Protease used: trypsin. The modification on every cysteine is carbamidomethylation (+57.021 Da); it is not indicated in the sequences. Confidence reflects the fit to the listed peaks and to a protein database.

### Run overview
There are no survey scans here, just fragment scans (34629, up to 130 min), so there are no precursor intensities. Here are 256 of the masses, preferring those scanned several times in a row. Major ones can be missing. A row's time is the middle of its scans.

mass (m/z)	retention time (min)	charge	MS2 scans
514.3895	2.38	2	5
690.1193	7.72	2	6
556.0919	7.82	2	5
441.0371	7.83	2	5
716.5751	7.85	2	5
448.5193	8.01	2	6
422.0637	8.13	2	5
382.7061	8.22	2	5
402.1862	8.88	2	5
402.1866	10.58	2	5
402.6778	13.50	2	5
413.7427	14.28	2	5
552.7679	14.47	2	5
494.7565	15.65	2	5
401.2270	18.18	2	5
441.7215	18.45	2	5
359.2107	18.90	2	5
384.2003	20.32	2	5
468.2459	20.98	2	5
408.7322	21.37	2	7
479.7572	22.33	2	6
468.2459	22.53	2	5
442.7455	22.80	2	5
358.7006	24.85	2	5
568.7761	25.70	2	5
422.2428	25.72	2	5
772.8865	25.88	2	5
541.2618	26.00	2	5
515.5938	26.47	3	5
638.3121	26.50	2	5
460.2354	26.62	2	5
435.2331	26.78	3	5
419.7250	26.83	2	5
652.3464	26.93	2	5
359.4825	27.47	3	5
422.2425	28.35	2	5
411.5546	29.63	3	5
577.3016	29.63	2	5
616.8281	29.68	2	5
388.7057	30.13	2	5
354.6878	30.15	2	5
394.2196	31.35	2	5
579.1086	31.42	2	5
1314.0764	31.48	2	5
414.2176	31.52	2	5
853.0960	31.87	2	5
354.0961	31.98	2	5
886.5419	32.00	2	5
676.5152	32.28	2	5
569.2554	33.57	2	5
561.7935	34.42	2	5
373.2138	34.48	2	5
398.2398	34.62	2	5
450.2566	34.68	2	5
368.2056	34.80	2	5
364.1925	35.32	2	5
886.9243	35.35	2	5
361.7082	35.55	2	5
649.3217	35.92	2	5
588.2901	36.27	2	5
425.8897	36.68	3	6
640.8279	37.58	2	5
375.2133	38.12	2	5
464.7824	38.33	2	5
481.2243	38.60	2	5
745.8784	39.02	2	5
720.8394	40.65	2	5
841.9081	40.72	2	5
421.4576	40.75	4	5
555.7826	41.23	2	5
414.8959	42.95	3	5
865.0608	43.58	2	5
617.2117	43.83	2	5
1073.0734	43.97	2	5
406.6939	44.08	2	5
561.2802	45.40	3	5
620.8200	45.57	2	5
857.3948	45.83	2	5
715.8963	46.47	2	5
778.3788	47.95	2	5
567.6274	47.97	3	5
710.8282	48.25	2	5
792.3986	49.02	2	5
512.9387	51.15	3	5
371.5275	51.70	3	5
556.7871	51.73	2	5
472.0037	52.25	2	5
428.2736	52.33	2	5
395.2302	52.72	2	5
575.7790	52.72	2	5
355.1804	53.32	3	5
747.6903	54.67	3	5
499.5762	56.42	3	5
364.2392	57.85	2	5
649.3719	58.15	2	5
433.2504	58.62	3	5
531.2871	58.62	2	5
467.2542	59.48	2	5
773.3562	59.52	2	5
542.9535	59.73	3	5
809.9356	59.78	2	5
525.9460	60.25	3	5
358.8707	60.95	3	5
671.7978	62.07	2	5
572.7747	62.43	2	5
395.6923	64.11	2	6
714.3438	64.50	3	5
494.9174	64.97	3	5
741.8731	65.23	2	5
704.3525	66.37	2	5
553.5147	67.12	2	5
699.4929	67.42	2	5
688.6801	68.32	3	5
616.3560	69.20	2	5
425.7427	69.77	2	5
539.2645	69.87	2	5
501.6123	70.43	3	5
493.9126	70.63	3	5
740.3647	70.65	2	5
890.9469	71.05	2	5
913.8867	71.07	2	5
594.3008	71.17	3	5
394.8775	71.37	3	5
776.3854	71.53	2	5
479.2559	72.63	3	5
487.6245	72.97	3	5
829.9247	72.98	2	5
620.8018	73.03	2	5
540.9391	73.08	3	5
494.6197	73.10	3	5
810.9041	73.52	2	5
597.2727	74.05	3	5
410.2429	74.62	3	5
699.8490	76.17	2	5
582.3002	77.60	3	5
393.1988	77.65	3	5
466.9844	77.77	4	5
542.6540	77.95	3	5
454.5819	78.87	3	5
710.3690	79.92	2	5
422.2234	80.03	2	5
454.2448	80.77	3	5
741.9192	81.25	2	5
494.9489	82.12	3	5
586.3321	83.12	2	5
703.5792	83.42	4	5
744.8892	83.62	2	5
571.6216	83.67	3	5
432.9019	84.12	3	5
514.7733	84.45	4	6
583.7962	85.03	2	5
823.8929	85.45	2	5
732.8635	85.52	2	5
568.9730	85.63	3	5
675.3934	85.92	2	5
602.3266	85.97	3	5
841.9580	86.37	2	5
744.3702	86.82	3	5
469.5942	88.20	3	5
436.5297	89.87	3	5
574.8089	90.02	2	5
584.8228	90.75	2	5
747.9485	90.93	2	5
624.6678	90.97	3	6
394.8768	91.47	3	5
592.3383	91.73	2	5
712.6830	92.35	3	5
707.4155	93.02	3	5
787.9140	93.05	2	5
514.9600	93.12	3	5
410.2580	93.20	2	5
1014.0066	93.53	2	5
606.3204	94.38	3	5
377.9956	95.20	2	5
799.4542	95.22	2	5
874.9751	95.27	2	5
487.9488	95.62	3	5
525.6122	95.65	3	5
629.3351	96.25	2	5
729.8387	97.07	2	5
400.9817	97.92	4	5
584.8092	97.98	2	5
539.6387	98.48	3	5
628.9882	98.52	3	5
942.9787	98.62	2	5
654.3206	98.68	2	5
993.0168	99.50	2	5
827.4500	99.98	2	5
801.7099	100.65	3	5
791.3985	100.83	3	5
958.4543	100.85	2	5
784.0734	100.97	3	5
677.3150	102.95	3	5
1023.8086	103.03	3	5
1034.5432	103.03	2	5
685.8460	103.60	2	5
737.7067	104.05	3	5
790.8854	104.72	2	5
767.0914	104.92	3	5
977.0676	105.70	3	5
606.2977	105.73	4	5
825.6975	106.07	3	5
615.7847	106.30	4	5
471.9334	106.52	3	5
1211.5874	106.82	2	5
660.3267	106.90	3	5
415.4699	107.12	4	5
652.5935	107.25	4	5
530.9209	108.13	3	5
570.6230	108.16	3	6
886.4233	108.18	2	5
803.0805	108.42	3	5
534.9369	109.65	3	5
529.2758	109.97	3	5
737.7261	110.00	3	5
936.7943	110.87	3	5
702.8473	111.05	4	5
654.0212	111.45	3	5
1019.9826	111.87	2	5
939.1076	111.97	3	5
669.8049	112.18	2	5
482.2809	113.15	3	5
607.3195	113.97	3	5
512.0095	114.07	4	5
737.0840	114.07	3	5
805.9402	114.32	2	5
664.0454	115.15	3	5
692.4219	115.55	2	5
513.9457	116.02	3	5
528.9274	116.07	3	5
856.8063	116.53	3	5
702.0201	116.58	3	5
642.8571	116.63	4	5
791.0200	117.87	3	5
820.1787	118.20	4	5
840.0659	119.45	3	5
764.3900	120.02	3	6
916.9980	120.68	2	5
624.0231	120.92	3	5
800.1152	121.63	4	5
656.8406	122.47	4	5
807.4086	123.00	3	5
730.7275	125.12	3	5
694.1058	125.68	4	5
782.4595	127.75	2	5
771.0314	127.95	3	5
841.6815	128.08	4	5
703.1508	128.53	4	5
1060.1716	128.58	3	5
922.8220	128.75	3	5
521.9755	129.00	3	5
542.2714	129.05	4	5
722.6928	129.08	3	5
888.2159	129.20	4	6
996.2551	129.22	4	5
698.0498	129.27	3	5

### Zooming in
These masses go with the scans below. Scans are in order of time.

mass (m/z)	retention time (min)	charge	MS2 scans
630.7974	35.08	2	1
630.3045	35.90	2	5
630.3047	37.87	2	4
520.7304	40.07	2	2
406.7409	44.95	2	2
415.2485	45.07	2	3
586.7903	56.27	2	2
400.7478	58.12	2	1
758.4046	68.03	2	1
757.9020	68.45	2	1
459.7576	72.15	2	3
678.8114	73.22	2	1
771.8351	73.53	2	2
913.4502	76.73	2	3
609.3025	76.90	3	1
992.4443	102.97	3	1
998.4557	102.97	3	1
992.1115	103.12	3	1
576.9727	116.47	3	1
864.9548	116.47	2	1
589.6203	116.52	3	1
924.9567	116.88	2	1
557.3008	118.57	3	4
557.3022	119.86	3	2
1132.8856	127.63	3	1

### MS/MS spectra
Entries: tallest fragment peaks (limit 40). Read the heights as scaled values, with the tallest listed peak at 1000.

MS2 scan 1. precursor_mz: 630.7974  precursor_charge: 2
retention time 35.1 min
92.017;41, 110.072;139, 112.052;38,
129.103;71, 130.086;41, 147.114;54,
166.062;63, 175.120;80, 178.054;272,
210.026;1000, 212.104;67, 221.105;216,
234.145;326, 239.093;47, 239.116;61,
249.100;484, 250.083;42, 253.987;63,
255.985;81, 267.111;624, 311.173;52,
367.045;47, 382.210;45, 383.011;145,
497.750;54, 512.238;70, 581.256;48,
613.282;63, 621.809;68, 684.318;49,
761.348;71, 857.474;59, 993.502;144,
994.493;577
Leading candidate: EHPNVATYN[+0.9840]SK
Match probability: 95%
Annotated peaks:
110.072: imm(H)
129.103: y1-H2O+
130.086: y1-NH3+
147.114: y1+
212.104: internal PN
234.145: y2+
239.116: a2+
249.100: b2-H2O+
267.111: b2+
311.173: internal PNV
382.210: internal PNVA
497.750: y9++
512.238: y4+
613.282: y5+
684.318: y6+
994.493: y9+

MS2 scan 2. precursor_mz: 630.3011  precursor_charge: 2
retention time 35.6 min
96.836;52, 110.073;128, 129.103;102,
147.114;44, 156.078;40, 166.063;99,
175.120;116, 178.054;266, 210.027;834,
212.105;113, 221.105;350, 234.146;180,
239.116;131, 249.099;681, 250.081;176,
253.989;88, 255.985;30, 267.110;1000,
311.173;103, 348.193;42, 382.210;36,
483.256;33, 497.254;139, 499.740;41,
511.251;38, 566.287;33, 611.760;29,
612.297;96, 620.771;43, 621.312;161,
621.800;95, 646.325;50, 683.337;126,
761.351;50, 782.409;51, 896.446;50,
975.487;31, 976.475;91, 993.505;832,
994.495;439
Compared with scan 1, this peptide measures about 0.99 Da lighter. Shared peaks include that scan's b2+, y1+ and y2+. Shifted by that mass, divided by the ion's charge: that scan's y4+ to 511.251, y5+ to 612.297, y6+ to 683.337, y9+ to 993.505, y9++ to 497.254.
Leading candidate: EHPNVATYNSK
Match probability: 90%
Annotated peaks:
110.073: imm(H)
129.103: y1-H2O+
147.114: y1+
212.105: internal PN
234.146: y2+
239.116: a2+
249.099: b2-H2O+
267.110: b2+
311.173: internal PNV
348.193: y3+
382.210: internal PNVA
483.256: internal PNVAT
497.254: y9++
511.251: y4+
612.297: y5+
621.312: p-H2O++
621.800: p-NH3++
646.325: internal PNVATY
683.337: y6+
782.409: y7+
896.446: y8+
975.487: y9-H2O+
976.475: y9-NH3+
993.505: y9+

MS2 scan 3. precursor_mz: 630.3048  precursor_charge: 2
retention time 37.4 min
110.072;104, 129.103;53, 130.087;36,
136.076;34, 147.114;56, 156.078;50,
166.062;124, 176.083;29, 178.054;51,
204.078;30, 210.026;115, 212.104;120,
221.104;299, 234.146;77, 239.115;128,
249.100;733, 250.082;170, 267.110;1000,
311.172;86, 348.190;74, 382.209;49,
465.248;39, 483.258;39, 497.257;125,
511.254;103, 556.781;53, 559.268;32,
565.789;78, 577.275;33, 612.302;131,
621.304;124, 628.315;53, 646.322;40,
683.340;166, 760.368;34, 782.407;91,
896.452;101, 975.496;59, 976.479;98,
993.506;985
Same precursor as scan 2, but 2 min later. Recurring here: scan 2's y3+, y4+, y5+, y6+, y7+, y8+, y9+ and y9++.
Leading candidate: EHPNVATYNSK
Match probability: 99%
Annotated peaks:
110.072: imm(H)
129.103: y1-H2O+
130.087: y1-NH3+
136.076: imm(Y)
147.114: y1+
212.104: internal PN
234.146: y2+
239.115: a2+
249.100: b2-H2O+
267.110: b2+
311.172: internal PNV
348.190: y3+
382.209: internal PNVA
483.258: internal PNVAT
497.257: y9++
511.254: y4+
556.781: y10-H2O++
559.268: b5-H2O+
565.789: y10++
577.275: b5+
612.302: y5+
621.304: p-H2O++
646.322: internal PNVATY
683.340: y6+
782.407: y7+
896.452: y8+
975.496: y9-H2O+
976.479: y9-NH3+
993.506: y9+

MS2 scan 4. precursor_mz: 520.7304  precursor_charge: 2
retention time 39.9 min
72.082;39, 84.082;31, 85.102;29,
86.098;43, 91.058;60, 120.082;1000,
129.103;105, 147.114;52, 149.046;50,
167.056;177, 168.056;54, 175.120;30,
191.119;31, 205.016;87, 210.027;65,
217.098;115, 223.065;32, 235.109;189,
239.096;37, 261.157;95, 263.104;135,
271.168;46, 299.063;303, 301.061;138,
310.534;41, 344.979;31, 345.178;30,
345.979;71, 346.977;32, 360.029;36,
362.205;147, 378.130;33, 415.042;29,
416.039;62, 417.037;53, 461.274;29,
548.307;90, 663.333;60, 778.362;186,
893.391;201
Leading candidate: FDDDSVTNK
Match probability: 99%
Annotated peaks:
72.082: imm(V)
84.082: imm(K-NH3)
120.082: imm(F)
129.103: y1-H2O+
147.114: y1+
235.109: a2+
261.157: y2+
263.104: b2+
345.178: y3-NH3+
362.205: y3+
378.130: b3+
461.274: y4+
548.307: y5+
663.333: y6+
778.362: y7+
893.391: y8+

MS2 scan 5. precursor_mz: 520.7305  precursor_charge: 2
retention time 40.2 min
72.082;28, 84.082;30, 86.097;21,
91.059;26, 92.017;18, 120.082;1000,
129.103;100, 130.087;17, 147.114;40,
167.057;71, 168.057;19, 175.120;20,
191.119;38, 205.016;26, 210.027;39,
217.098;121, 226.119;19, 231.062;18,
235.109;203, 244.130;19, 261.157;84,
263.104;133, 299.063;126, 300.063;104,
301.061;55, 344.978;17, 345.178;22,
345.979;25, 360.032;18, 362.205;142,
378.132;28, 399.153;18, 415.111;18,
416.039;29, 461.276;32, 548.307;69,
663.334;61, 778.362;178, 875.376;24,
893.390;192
Same precursor as scan 4 and at about the same time. Shared peaks include that scan's y1+, y2+, y3+, y4+, y5+, y6+, y7+ and y8+.
Leading candidate: FDDDSVTNK
Match probability: 99%
Annotated peaks:
72.082: imm(V)
84.082: imm(K-NH3)
120.082: imm(F)
129.103: y1-H2O+
130.087: y1-NH3+
147.114: y1+
231.062: internal DD
235.109: a2+
244.130: y2-NH3+
261.157: y2+
263.104: b2+
345.178: y3-NH3+
362.205: y3+
378.132: b3+
461.276: y4+
548.307: y5+
663.334: y6+
778.362: y7+
875.376: y8-H2O+
893.390: y8+

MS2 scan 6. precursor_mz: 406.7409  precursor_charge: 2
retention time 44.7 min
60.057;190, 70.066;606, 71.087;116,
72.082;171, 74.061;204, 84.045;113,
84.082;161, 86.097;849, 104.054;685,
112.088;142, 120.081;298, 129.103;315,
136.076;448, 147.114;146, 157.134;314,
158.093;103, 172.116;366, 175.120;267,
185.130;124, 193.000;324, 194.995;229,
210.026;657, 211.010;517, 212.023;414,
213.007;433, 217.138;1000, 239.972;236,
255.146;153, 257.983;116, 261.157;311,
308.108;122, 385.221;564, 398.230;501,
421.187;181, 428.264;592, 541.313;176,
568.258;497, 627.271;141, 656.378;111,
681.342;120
Leading candidate: RIDVGPR
Match probability: 98%
Annotated peaks:
70.066: imm(P)
72.082: imm(V)
86.097: imm(L/I)
112.088: imm(R-NH3)
158.093: y1-NH3+
175.120: y1+
255.146: y2-NH3+
385.221: b3+
398.230: p-NH3++
428.264: y4+
541.313: b5+
656.378: y6+

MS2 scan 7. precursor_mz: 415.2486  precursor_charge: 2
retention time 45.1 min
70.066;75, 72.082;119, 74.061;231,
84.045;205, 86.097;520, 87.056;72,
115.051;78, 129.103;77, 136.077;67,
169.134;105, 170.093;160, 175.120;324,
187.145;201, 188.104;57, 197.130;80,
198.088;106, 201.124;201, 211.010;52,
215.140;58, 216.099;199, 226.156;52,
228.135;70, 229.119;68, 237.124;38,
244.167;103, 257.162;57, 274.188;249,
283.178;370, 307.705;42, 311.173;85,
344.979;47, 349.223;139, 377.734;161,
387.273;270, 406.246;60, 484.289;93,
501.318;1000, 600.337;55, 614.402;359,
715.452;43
Leading candidate: GGTLNIVR
Match probability: 99%
Annotated peaks:
72.082: imm(V)
74.061: imm(T)
86.097: imm(L/I)
87.056: a2+
115.051: b2+
175.120: y1+
187.145: internal TL-CO
188.104: a3+
197.130: internal TL-H2O
198.088: b3-H2O+
215.140: internal TL
216.099: b3+
228.135: internal LN
257.162: y2-NH3+
274.188: y2+
307.705: y5++
311.173: b4-H2O+
349.223: y6-H2O++
377.734: y7-H2O++
387.273: y3+
406.246: p-H2O++
484.289: y4-NH3+
501.318: y4+
614.402: y5+
715.452: y6+

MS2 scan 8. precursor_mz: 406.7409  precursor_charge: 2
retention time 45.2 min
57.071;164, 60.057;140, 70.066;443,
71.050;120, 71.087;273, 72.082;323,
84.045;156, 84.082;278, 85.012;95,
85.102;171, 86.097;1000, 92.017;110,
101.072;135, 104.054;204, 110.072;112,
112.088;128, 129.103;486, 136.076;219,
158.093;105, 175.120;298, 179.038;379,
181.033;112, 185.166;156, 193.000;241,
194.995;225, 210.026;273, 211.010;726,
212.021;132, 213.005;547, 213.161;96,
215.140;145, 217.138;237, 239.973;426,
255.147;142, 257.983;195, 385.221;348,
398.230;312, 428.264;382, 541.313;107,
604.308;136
The same precursor as scan 6. Recurring here: that scan's b3+, b5+, y1+ and y4+.
Leading candidate: RIDVGPR
Match probability: 95%
Annotated peaks:
70.066: imm(P)
72.082: imm(V)
86.097: imm(L/I)
112.088: imm(R-NH3)
158.093: y1-NH3+
175.120: y1+
255.147: y2-NH3+
385.221: b3+
398.230: p-NH3++
428.264: y4+
541.313: b5+

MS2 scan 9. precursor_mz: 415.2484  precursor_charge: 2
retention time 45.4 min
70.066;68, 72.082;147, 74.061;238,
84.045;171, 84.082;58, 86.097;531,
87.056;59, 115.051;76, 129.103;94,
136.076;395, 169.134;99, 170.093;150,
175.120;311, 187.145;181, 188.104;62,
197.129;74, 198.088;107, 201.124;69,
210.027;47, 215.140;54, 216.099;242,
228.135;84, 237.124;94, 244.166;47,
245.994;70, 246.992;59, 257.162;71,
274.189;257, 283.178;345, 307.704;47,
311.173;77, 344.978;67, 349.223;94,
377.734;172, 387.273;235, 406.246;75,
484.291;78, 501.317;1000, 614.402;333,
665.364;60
Same precursor as scan 7 and at about the same time. Shared peaks include that scan's b2+, b3+, y1+, y2+, y3+, y4+, y5+ and y5++.
Leading candidate: GGTLNIVR
Match probability: 99%
Annotated peaks:
72.082: imm(V)
74.061: imm(T)
86.097: imm(L/I)
87.056: a2+
115.051: b2+
175.120: y1+
187.145: internal TL-CO
188.104: a3+
197.129: internal TL-H2O
198.088: b3-H2O+
215.140: internal TL
216.099: b3+
228.135: internal LN
257.162: y2-NH3+
274.189: y2+
307.704: y5++
311.173: b4-H2O+
349.223: y6-H2O++
377.734: y7-H2O++
387.273: y3+
406.246: p-H2O++
484.291: y4-NH3+
501.317: y4+
614.402: y5+

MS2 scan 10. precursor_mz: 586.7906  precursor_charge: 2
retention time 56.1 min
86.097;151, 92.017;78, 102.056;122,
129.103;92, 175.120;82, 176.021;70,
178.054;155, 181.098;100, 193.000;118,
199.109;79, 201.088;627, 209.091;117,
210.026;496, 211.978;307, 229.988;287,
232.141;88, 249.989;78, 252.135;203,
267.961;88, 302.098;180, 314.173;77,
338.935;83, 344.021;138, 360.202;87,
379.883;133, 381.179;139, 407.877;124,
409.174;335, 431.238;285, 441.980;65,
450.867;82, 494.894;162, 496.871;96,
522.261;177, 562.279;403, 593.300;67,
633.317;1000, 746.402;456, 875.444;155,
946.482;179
Leading candidate: EPAEIAMAQGR
Match probability: 99%
Annotated peaks:
86.097: imm(L/I)
102.056: a1+
175.120: y1+
199.109: a2+
201.088: internal AE
209.091: b2-H2O+
232.141: y2+
314.173: internal AEI
360.202: y3+
409.174: b4-H2O+
431.238: y4+
562.279: y5+
593.300: b6-H2O+
633.317: y6+
746.402: y7+
875.444: y8+
946.482: y9+

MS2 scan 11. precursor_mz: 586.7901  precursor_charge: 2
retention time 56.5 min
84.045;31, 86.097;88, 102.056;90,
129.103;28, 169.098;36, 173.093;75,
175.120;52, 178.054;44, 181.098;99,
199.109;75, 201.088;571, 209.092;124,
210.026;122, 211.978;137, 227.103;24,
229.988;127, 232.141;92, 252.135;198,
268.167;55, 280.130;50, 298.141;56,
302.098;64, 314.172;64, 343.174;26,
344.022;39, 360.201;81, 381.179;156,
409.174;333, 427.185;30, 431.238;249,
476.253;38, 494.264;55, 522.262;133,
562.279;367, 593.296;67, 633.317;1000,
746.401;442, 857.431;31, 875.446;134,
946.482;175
Same precursor as scan 10 and at about the same time. The peaks in common include scan 10's y2+, y3+, y4+, y5+, y6+, y7+, y8+ and y9+.
Leading candidate: EPAEIAMAQGR
Match probability: 99%
Annotated peaks:
84.045: imm(E-H2O)
86.097: imm(L/I)
102.056: a1+
169.098: internal PA
173.093: internal AE-CO
175.120: y1+
199.109: a2+
201.088: internal AE
209.092: b2-H2O+
227.103: b2+
232.141: y2+
280.130: b3-H2O+
298.141: b3+
314.172: internal AEI
343.174: y3-NH3+
360.201: y3+
409.174: b4-H2O+
427.185: b4+
431.238: y4+
562.279: y5+
593.296: b6-H2O+
633.317: y6+
746.401: y7+
857.431: y8-H2O+
875.446: y8+
946.482: y9+

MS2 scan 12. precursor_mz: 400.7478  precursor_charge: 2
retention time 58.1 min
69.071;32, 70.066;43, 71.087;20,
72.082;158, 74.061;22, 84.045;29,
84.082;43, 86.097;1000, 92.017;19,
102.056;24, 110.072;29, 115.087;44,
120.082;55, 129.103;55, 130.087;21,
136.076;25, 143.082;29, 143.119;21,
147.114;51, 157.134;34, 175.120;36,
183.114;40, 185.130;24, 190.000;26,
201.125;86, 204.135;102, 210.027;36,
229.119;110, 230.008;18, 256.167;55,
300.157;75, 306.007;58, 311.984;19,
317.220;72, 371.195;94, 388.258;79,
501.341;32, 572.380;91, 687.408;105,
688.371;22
Leading candidate: IDAIAIGK
Match probability: 99%
Annotated peaks:
84.082: imm(K-NH3)
86.097: imm(L/I)
129.103: y1-H2O+
130.087: y1-NH3+
147.114: y1+
157.134: internal AI-CO
185.130: internal AI
201.125: a2+
204.135: y2+
229.119: b2+
256.167: internal AIA
300.157: b3+
317.220: y3+
371.195: internal DAIA
388.258: y4+
501.341: y5+
572.380: y6+
687.408: y7+

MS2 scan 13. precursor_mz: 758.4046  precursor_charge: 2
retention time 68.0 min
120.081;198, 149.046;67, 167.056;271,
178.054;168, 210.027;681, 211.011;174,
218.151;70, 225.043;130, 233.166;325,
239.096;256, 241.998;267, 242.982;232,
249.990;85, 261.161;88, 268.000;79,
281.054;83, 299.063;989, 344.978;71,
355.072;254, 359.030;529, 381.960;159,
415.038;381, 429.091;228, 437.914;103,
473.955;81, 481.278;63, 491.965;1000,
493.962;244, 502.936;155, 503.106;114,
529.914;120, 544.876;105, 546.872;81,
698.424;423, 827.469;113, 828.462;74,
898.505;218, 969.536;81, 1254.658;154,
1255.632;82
Leading candidate: LFGGGGGAAEPAAAAVAK via the M+1 peak
Match probability: 90%
Annotated peaks:
120.081: imm(F)
218.151: y2+
233.166: a2+
261.161: b2+
698.424: y8+
827.469: y9+
898.505: y10+
969.536: y11+
1254.658: y16+

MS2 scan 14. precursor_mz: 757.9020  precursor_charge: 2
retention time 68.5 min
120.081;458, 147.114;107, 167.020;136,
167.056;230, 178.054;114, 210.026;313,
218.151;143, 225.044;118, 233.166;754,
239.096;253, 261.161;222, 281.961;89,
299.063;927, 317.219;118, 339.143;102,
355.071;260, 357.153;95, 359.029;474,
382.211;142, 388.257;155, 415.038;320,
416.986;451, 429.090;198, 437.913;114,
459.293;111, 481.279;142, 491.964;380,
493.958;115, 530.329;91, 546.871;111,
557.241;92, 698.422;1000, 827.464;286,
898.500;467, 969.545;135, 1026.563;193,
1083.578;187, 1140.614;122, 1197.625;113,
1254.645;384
Leading candidate: LFGGGGGAAEPAAAAVAK
Match probability: 99%
Annotated peaks:
120.081: imm(F)
147.114: y1+
218.151: y2+
233.166: a2+
261.161: b2+
317.219: y3+
382.211: internal PAAAA
388.257: y4+
459.293: y5+
481.279: internal PAAAAV
530.329: y6+
698.422: y8+
827.464: y9+
898.500: y10+
969.545: y11+
1026.563: y12+
1083.578: y13+
1140.614: y14+
1197.625: y15+
1254.645: y16+

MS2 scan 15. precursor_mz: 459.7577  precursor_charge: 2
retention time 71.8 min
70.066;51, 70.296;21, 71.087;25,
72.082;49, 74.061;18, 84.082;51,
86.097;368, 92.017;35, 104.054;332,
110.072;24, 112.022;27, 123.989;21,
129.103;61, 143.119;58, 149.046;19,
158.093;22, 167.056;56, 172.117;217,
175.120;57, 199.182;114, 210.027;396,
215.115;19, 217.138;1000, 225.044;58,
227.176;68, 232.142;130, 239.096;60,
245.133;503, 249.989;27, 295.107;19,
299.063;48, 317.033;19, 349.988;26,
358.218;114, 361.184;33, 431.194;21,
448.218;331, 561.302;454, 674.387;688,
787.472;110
Leading candidate: MILLSEGR
Match probability: 50%
Alternatives: MLLLSEGR [50%]
Mass alone cannot separate the I and L versions.
Annotated peaks for the leading candidate:
86.097: imm(L/I)
104.054: imm(M)
158.093: y1-NH3+
175.120: y1+
199.182: internal IL-CO
215.115: y2-NH3+
217.138: a2+
227.176: internal IL
232.142: y2+
245.133: b2+
358.218: b3+
361.184: y3+
431.194: y4-NH3+
448.218: y4+
561.302: y5+
674.387: y6+
787.472: y7+

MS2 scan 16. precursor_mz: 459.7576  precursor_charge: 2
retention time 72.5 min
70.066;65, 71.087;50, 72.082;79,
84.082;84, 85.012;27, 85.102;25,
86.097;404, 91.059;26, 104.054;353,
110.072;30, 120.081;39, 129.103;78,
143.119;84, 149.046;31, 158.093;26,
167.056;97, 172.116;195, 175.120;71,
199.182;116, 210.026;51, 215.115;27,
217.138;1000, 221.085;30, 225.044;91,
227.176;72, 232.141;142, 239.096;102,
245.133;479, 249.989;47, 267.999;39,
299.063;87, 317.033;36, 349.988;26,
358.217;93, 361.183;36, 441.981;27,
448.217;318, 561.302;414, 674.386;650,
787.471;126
Leading candidate: MILLSEGR
Match probability: 50%
Alternatives: MLLLSEGR [50%]
Mass alone cannot separate the I and L versions.
Annotated peaks for the leading candidate:
86.097: imm(L/I)
104.054: imm(M)
158.093: y1-NH3+
175.120: y1+
199.182: internal IL-CO
215.115: y2-NH3+
217.138: a2+
227.176: internal IL
232.141: y2+
245.133: b2+
358.217: b3+
361.183: y3+
448.217: y4+
561.302: y5+
674.386: y6+
787.471: y7+

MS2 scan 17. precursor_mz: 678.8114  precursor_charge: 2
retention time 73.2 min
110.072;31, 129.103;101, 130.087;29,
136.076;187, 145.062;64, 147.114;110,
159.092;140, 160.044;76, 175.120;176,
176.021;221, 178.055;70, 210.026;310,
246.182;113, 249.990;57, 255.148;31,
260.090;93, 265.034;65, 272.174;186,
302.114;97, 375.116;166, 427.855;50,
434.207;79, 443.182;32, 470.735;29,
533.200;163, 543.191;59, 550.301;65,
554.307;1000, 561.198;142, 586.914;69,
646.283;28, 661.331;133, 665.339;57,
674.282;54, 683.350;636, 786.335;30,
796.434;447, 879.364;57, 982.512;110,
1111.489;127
Leading candidate: SGDDWIEPGQPR
Match probability: 99%
Annotated peaks:
145.062: b2+
159.092: imm(W)
175.120: y1+
255.148: y2-NH3+
260.090: b3+
272.174: y2+
302.114: internal DW
375.116: b4+
533.200: a5+
543.191: b5-H2O+
554.307: y5+
561.198: b5+
646.283: a6+
665.339: y6-H2O+
674.282: b6+
683.350: y6+
796.434: y7+
982.512: y8+

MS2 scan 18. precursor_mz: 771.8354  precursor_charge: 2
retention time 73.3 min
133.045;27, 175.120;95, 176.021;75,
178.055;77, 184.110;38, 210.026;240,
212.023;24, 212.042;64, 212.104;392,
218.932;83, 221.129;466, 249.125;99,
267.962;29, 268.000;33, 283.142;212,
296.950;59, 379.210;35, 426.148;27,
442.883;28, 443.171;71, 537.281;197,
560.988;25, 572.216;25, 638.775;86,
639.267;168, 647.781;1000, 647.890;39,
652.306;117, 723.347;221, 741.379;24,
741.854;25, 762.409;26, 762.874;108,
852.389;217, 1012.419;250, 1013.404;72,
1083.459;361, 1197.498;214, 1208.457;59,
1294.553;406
Leading candidate: TFPNACEADSAGFR
Match probability: 99%
Annotated peaks:
133.045: imm(C(cam))
175.120: y1+
184.110: internal PN-CO
212.104: internal PN
221.129: a2+
249.125: b2+
283.142: internal PNA
379.210: y3+
443.171: internal PNAC
537.281: y5+
572.216: internal PNACE
638.775: y12-H2O++
639.267: y12-NH3++
647.781: y12++
652.306: y6+
723.347: y7+
852.389: y8+
1012.419: y9+
1083.459: y10+
1197.498: y11+
1294.553: y12+

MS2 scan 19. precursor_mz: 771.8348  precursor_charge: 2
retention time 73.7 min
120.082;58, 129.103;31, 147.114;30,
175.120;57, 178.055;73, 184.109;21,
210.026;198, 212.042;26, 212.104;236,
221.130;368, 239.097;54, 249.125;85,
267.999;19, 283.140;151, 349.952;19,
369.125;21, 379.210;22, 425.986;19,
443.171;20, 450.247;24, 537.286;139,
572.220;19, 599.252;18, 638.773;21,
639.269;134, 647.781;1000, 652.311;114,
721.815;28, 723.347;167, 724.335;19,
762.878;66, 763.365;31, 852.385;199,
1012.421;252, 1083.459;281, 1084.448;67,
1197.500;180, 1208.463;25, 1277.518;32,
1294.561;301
The same precursor as scan 18 and at about the same time. Shared peaks include that scan's y6+, y7+, y8+, y9+, y10+, y11+, y12+ and y12++.
Leading candidate: TFPNACEADSAGFR
Match probability: 99%
Annotated peaks:
120.082: imm(F)
175.120: y1+
184.109: internal PN-CO
212.104: internal PN
221.130: a2+
249.125: b2+
283.140: internal PNA
379.210: y3+
443.171: internal PNAC
450.247: y4+
537.286: y5+
572.220: internal PNACE
599.252: y11++
638.773: y12-H2O++
639.269: y12-NH3++
647.781: y12++
652.311: y6+
723.347: y7+
852.385: y8+
1012.421: y9+
1083.459: y10+
1197.500: y11+
1277.518: y12-NH3+
1294.561: y12+

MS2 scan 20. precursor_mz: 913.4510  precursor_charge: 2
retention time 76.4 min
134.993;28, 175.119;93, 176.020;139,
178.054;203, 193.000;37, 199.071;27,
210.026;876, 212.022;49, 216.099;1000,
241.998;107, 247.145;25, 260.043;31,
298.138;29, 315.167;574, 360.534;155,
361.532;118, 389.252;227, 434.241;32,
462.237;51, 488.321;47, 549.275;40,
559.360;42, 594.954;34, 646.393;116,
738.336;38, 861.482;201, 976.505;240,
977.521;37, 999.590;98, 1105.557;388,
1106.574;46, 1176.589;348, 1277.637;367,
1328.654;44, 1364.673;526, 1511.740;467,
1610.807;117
Leading candidate: SQVFSTAEDSQSAVTIR
Match probability: 99%
Annotated peaks:
175.119: y1+
199.071: b2-NH3+
216.099: b2+
247.145: internal VF
298.138: b3-NH3+
315.167: b3+
389.252: y3+
434.241: a4+
462.237: b4+
488.321: y4+
549.275: b5+
559.360: y5+
646.393: y6+
861.482: y8+
976.505: y9+
1105.557: y10+
1176.589: y11+
1277.637: y12+
1364.673: y13+
1511.740: y14+
1610.807: y15+

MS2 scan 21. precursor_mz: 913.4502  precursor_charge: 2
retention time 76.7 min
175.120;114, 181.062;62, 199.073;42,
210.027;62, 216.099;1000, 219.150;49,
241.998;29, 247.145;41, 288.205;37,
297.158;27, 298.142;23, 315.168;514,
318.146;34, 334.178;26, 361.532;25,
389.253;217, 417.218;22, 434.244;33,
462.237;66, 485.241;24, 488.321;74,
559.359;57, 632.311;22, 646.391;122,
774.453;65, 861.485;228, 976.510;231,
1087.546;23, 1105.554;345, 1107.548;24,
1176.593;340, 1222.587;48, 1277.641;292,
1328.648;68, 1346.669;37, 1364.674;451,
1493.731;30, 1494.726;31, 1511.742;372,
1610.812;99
The same precursor as scan 20 and at about the same time. Recurring here: that scan's y8+, y9+, y10+, y11+, y12+, y13+, y14+ and y15+.
Leading candidate: SQVFSTAEDSQSAVTIR
Match probability: 99%
Annotated peaks:
175.120: y1+
199.073: b2-NH3+
216.099: b2+
219.150: internal VF-CO
247.145: internal VF
288.205: y2+
297.158: b3-H2O+
298.142: b3-NH3+
315.168: b3+
334.178: internal VFS
389.253: y3+
434.244: a4+
462.237: b4+
488.321: y4+
559.359: y5+
632.311: b6-H2O+
646.391: y6+
774.453: y7+
861.485: y8+
976.510: y9+
1087.546: y10-H2O+
1105.554: y10+
1176.593: y11+
1277.641: y12+
1346.669: y13-H2O+
1364.674: y13+
1493.731: y14-H2O+
1494.726: y14-NH3+
1511.742: y14+
1610.812: y15+

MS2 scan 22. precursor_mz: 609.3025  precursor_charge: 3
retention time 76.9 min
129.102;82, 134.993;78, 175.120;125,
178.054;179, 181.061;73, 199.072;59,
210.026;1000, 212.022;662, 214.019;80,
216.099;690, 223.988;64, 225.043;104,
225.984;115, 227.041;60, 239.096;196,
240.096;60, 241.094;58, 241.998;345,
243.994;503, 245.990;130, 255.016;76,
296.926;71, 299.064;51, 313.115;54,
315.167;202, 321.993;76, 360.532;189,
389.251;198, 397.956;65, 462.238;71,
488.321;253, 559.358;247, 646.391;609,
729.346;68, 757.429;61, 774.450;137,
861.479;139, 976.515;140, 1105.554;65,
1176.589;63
The same neutral mass as scan 21, in a different charge state and at about the same time. Shared peaks include scan 21's y4+, y5+, y6+, y7+, y8+, y9+, y10+ and y11+.
Leading candidate: SQVFSTAEDSQSAVTIR
Match probability: 99%
Annotated peaks:
175.120: y1+
199.072: b2-NH3+
216.099: b2+
315.167: b3+
389.251: y3+
462.238: b4+
488.321: y4+
559.358: y5+
646.391: y6+
757.429: y7-NH3+
774.450: y7+
861.479: y8+
976.515: y9+
1105.554: y10+
1176.589: y11+

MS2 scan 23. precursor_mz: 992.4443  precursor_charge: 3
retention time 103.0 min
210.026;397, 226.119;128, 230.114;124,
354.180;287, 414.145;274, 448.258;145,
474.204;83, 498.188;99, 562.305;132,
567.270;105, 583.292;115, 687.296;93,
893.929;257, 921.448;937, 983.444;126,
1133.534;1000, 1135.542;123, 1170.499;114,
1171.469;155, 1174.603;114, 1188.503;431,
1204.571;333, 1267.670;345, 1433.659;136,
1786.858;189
Leading candidate: QGGGMMGGGQQQAPQQTQAPDPFDNPFGK via the M+1 peak
Match probability: 90%
Annotated peaks:
226.119: internal PQ
230.114: internal QT
354.180: internal PQQ
414.145: b5-NH3+
448.258: y4+
474.204: internal PFDN
562.305: y5+
567.270: y10++
893.929: y16++
921.448: y8+
1133.534: y10+
1170.499: b13-H2O+
1171.469: b13-NH3+
1188.503: b13+
1204.571: y11+
1433.659: y13+
1786.858: y16+

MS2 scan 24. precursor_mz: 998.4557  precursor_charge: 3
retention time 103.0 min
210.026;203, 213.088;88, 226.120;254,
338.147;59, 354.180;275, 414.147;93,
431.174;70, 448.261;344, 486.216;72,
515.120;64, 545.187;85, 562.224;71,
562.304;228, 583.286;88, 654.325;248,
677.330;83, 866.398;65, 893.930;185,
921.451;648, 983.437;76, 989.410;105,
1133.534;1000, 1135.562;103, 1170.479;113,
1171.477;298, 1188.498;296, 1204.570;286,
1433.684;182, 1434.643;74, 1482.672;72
Leading candidate: QGGGMMGGGQQQAP[+15.9949]QQTQAPDPFDNPFGK via the M+3 peak
Match probability: 65%
Alternatives: QGGGMM[+15.9949]GGGQQQAPQQTQAPDPFDNPFGK via the M+3 peak [20%]
Positional isomers that this scan does not fully resolve.
Annotated peaks for the leading candidate:
213.088: internal PD
414.147: b5-NH3+
431.174: b5+
448.261: y4+
545.187: b6-NH3+
562.304: y5+
677.330: y6+
921.451: y8+
989.410: b11+
1133.534: y10+
1170.479: b13-H2O+
1171.477: b13-NH3+
1188.498: b13+
1204.570: y11+
1433.684: y13+

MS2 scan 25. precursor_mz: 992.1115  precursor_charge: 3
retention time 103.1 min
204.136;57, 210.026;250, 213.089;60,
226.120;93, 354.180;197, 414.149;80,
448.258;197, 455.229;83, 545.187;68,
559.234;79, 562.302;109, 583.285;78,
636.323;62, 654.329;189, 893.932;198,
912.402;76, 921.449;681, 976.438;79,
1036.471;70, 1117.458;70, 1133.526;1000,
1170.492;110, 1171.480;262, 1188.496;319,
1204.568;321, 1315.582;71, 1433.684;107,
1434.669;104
Leading candidate: QGGGMMGGGQQQAPQQTQAPDPFDNPFGK
Match probability: 90%
Annotated peaks:
204.136: y2+
213.089: internal PD
226.120: internal PQ
354.180: internal PQQ
414.149: b5-NH3+
448.258: y4+
455.229: internal PQQT
545.187: b6-NH3+
562.302: y5+
583.285: internal PQQTQ
654.329: internal PQQTQA
893.932: y16++
921.449: y8+
1036.471: y9+
1117.458: b12+
1133.526: y10+
1170.492: b13-H2O+
1171.480: b13-NH3+
1188.496: b13+
1204.568: y11+
1433.684: y13+

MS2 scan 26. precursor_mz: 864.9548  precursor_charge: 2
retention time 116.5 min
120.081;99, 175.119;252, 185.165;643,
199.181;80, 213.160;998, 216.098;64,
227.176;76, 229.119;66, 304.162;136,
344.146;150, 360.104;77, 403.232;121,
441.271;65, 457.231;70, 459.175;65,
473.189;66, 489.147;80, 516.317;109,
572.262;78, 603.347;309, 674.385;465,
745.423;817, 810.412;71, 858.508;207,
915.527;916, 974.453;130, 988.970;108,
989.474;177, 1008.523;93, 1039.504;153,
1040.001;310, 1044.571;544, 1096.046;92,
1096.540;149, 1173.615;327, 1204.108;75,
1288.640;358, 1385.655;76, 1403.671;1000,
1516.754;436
Leading candidate: VLIDDEEGLAASLVER
Match probability: 99%
Annotated peaks:
175.119: y1+
185.165: a2+
199.181: internal LI-CO
213.160: b2+
227.176: internal LI
229.119: internal ID
304.162: y2+
344.146: internal IDD
360.104: internal DDE
403.232: y3+
441.271: b4+
457.231: internal LIDD
473.189: internal IDDE
489.147: internal DDEE
516.317: y4+
603.347: y5+
674.385: y6+
745.423: y7+
858.508: y8+
915.527: y9+
1044.571: y10+
1173.615: y11+
1288.640: y12+
1385.655: y13-H2O+
1403.671: y13+
1516.754: y14+

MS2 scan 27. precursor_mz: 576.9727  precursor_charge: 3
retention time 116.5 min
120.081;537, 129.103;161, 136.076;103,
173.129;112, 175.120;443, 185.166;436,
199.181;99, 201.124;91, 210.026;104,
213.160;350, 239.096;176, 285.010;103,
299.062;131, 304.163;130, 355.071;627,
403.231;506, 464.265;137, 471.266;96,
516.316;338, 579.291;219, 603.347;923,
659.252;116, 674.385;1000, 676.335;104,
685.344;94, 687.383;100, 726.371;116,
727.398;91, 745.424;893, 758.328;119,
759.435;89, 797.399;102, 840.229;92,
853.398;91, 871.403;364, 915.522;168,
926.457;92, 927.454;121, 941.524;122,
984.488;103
The same neutral mass as scan 26, in a different charge state and at about the same time. Recurring here: that scan's y1+, y2+, y3+, y4+, y5+, y6+, y7+ and y9+.
Leading candidate: VLIDDEEGLAASLVER
Match probability: 99%
Annotated peaks:
173.129: internal SL-CO
175.120: y1+
185.166: a2+
201.124: internal SL
213.160: b2+
304.163: y2+
403.231: y3+
516.316: y4+
603.347: y5+
674.385: y6+
685.344: b6+
745.424: y7+
853.398: b8-H2O+
871.403: b8+
915.522: y9+
984.488: b9+

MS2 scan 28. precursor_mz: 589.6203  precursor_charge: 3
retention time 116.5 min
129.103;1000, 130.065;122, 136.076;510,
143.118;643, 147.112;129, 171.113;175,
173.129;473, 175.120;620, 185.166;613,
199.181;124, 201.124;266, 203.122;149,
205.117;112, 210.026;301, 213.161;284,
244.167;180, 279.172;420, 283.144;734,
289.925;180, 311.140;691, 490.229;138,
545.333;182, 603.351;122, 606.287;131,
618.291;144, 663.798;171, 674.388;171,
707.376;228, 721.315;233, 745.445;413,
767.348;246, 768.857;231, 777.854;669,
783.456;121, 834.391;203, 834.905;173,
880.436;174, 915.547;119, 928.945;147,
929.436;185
Against scan 27, this peptide measures about 37.94 Da heavier. The peaks in common include that scan's b2+, y1+, y5+ and y6+.
Leading candidate: VLIDDEEGLAASLVER + a calcium ion in place of two protons (+37.947 Da) (site open)
Match probability: 90%
Annotated peaks:
175.120: y1+
185.166: a2+
213.161: b2+
603.351: y5+
606.287: y11++
663.798: y12++
674.388: y6+
721.315: y13++
768.857: y14-H2O++
777.854: y14++
834.391: y15++

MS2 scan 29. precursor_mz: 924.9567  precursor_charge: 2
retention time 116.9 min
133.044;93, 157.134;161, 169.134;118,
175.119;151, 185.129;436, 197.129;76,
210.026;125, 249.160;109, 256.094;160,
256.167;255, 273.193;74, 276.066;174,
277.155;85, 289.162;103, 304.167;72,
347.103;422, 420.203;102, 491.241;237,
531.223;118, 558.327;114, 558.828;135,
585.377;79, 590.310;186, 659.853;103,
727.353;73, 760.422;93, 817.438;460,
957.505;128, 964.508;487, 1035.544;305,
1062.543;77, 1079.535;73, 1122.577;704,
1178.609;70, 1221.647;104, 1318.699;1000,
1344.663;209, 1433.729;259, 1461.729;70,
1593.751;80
Leading candidate: ALACDPVSAFGGIVAMNR
Match probability: 99%
Annotated peaks:
133.044: imm(C(cam))
157.134: a2+
169.134: internal PV-CO
175.119: y1+
185.129: b2+
197.129: internal PV
256.167: b3+
276.066: internal CD
289.162: y2+
347.103: internal ACD
420.203: y3+
491.241: y4+
531.223: b5+
590.310: y5+
659.853: y13++
727.353: b7+
760.422: y7+
817.438: y8+
964.508: y9+
1035.544: y10+
1122.577: y11+
1221.647: y12+
1318.699: y13+
1433.729: y14+
1593.751: y15+

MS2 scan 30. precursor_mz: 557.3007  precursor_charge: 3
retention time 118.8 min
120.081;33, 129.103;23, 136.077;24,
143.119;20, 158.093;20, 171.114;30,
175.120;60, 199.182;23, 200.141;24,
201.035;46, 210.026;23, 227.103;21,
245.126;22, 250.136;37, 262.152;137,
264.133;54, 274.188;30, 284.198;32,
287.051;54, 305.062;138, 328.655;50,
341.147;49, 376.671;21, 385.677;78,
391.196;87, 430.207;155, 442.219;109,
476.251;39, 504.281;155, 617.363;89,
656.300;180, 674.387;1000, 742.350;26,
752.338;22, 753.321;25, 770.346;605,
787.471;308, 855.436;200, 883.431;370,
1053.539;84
Leading candidate: RGDTPENLIGLLESR
Match probability: 99%
Annotated peaks:
143.119: internal IG-CO
158.093: y1-NH3+
171.114: internal IG
175.120: y1+
227.103: internal PE
245.126: y2-NH3+
262.152: y2+
264.133: b5++
284.198: internal LIG
328.655: b6++
341.147: internal PEN
376.671: b7-H2O++
385.677: b7++
391.196: y3+
430.207: b4+
442.219: b8++
504.281: y4+
617.363: y5+
656.300: b6+
674.387: y6+
742.350: a7+
752.338: b7-H2O+
753.321: b7-NH3+
770.346: b7+
787.471: y7+
855.436: a8+
883.431: b8+
1053.539: b10+

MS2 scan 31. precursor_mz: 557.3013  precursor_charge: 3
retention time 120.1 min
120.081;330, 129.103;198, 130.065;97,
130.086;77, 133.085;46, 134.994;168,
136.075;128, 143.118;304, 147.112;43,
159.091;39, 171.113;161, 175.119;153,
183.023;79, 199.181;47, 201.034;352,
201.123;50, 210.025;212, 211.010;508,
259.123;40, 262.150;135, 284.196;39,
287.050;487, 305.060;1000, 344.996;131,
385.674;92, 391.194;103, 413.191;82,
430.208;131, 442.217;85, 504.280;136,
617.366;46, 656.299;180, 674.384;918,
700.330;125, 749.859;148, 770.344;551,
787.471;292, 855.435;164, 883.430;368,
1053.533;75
The same precursor as scan 30. The peaks in common include that scan's b10+, y1+, y2+, y3+, y4+, y5+, y6+ and y7+.
Leading candidate: RGDTPENLIGLLESR
Match probability: 99%
Annotated peaks:
175.119: y1+
262.150: y2+
284.196: internal LIG
385.674: b7++
391.194: y3+
430.208: b4+
442.217: b8++
504.280: y4+
617.366: y5+
656.299: b6+
674.384: y6+
770.344: b7+
787.471: y7+
855.435: a8+
883.430: b8+
1053.533: b10+

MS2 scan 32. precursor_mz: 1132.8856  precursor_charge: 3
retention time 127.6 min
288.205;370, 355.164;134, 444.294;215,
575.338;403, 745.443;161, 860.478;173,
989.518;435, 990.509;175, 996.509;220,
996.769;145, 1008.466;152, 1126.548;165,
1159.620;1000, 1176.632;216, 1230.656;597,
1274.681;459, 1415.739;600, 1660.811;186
Leading candidate: FVLN[+0.9840]DDPVEAIAFSQAGGM[+15.9949]GQAGLEDAVMGVLR via the M+2 peak
Match probability: 45%
Alternatives: FVLNDDPVEAIAFSQAGGM[+15.9949]GQAGLEDAVMGVLR via the M+3 peak [25%]; FVLNDDPVEAIAFSQ[+0.9840]AGGM[+15.9949]GQAGLEDAVMGVLR via the M+2 peak [15%]
A deamidated peptide is hard to tell from a heavier isotope of the unmodified one.
Annotated peaks for the leading candidate:
288.205: y2+
444.294: y4+
575.338: y5+
745.443: y7+
860.478: y8+
989.518: y9+
1126.548: p-NH3+++
1159.620: y11+
1230.656: y12+
1415.739: y14+

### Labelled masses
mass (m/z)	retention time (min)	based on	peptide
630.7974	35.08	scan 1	EHPNVATYN[+0.9840]SK
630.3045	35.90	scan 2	EHPNVATYNSK
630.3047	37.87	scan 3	EHPNVATYNSK
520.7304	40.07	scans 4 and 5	FDDDSVTNK
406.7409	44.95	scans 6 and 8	RIDVGPR
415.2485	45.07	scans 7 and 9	GGTLNIVR
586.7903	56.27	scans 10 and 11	EPAEIAMAQGR
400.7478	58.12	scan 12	IDAIAIGK
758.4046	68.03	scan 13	LFGGGGGAAEPAAAAVAK via the M+1 peak
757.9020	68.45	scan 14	LFGGGGGAAEPAAAAVAK
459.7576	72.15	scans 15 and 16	MILLSEGR (I or L uncertain)
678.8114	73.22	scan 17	SGDDWIEPGQPR
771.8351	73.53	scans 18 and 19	TFPNACEADSAGFR
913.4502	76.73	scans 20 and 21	SQVFSTAEDSQSAVTIR
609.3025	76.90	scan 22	SQVFSTAEDSQSAVTIR
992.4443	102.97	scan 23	QGGGMMGGGQQQAPQQTQAPDPFDNPFGK via the M+1 peak
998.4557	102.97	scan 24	QGGGMMGGGQQQAP[+15.9949]QQTQAPDPFDNPFGK via the M+3 peak (site uncertain)
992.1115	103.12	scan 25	QGGGMMGGGQQQAPQQTQAPDPFDNPFGK
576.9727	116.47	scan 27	VLIDDEEGLAASLVER
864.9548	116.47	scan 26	VLIDDEEGLAASLVER
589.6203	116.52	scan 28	VLIDDEEGLAASLVER plus a calcium ion in place of two protons (+37.947 Da), site not determined
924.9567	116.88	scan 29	ALACDPVSAFGGIVAMNR
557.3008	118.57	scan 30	RGDTPENLIGLLESR
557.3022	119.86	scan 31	RGDTPENLIGLLESR
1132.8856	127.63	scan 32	FVLN[+0.9840]DDPVEAIAFSQAGGM[+15.9949]GQAGLEDAVMGVLR via the M+2 peak (uncertain)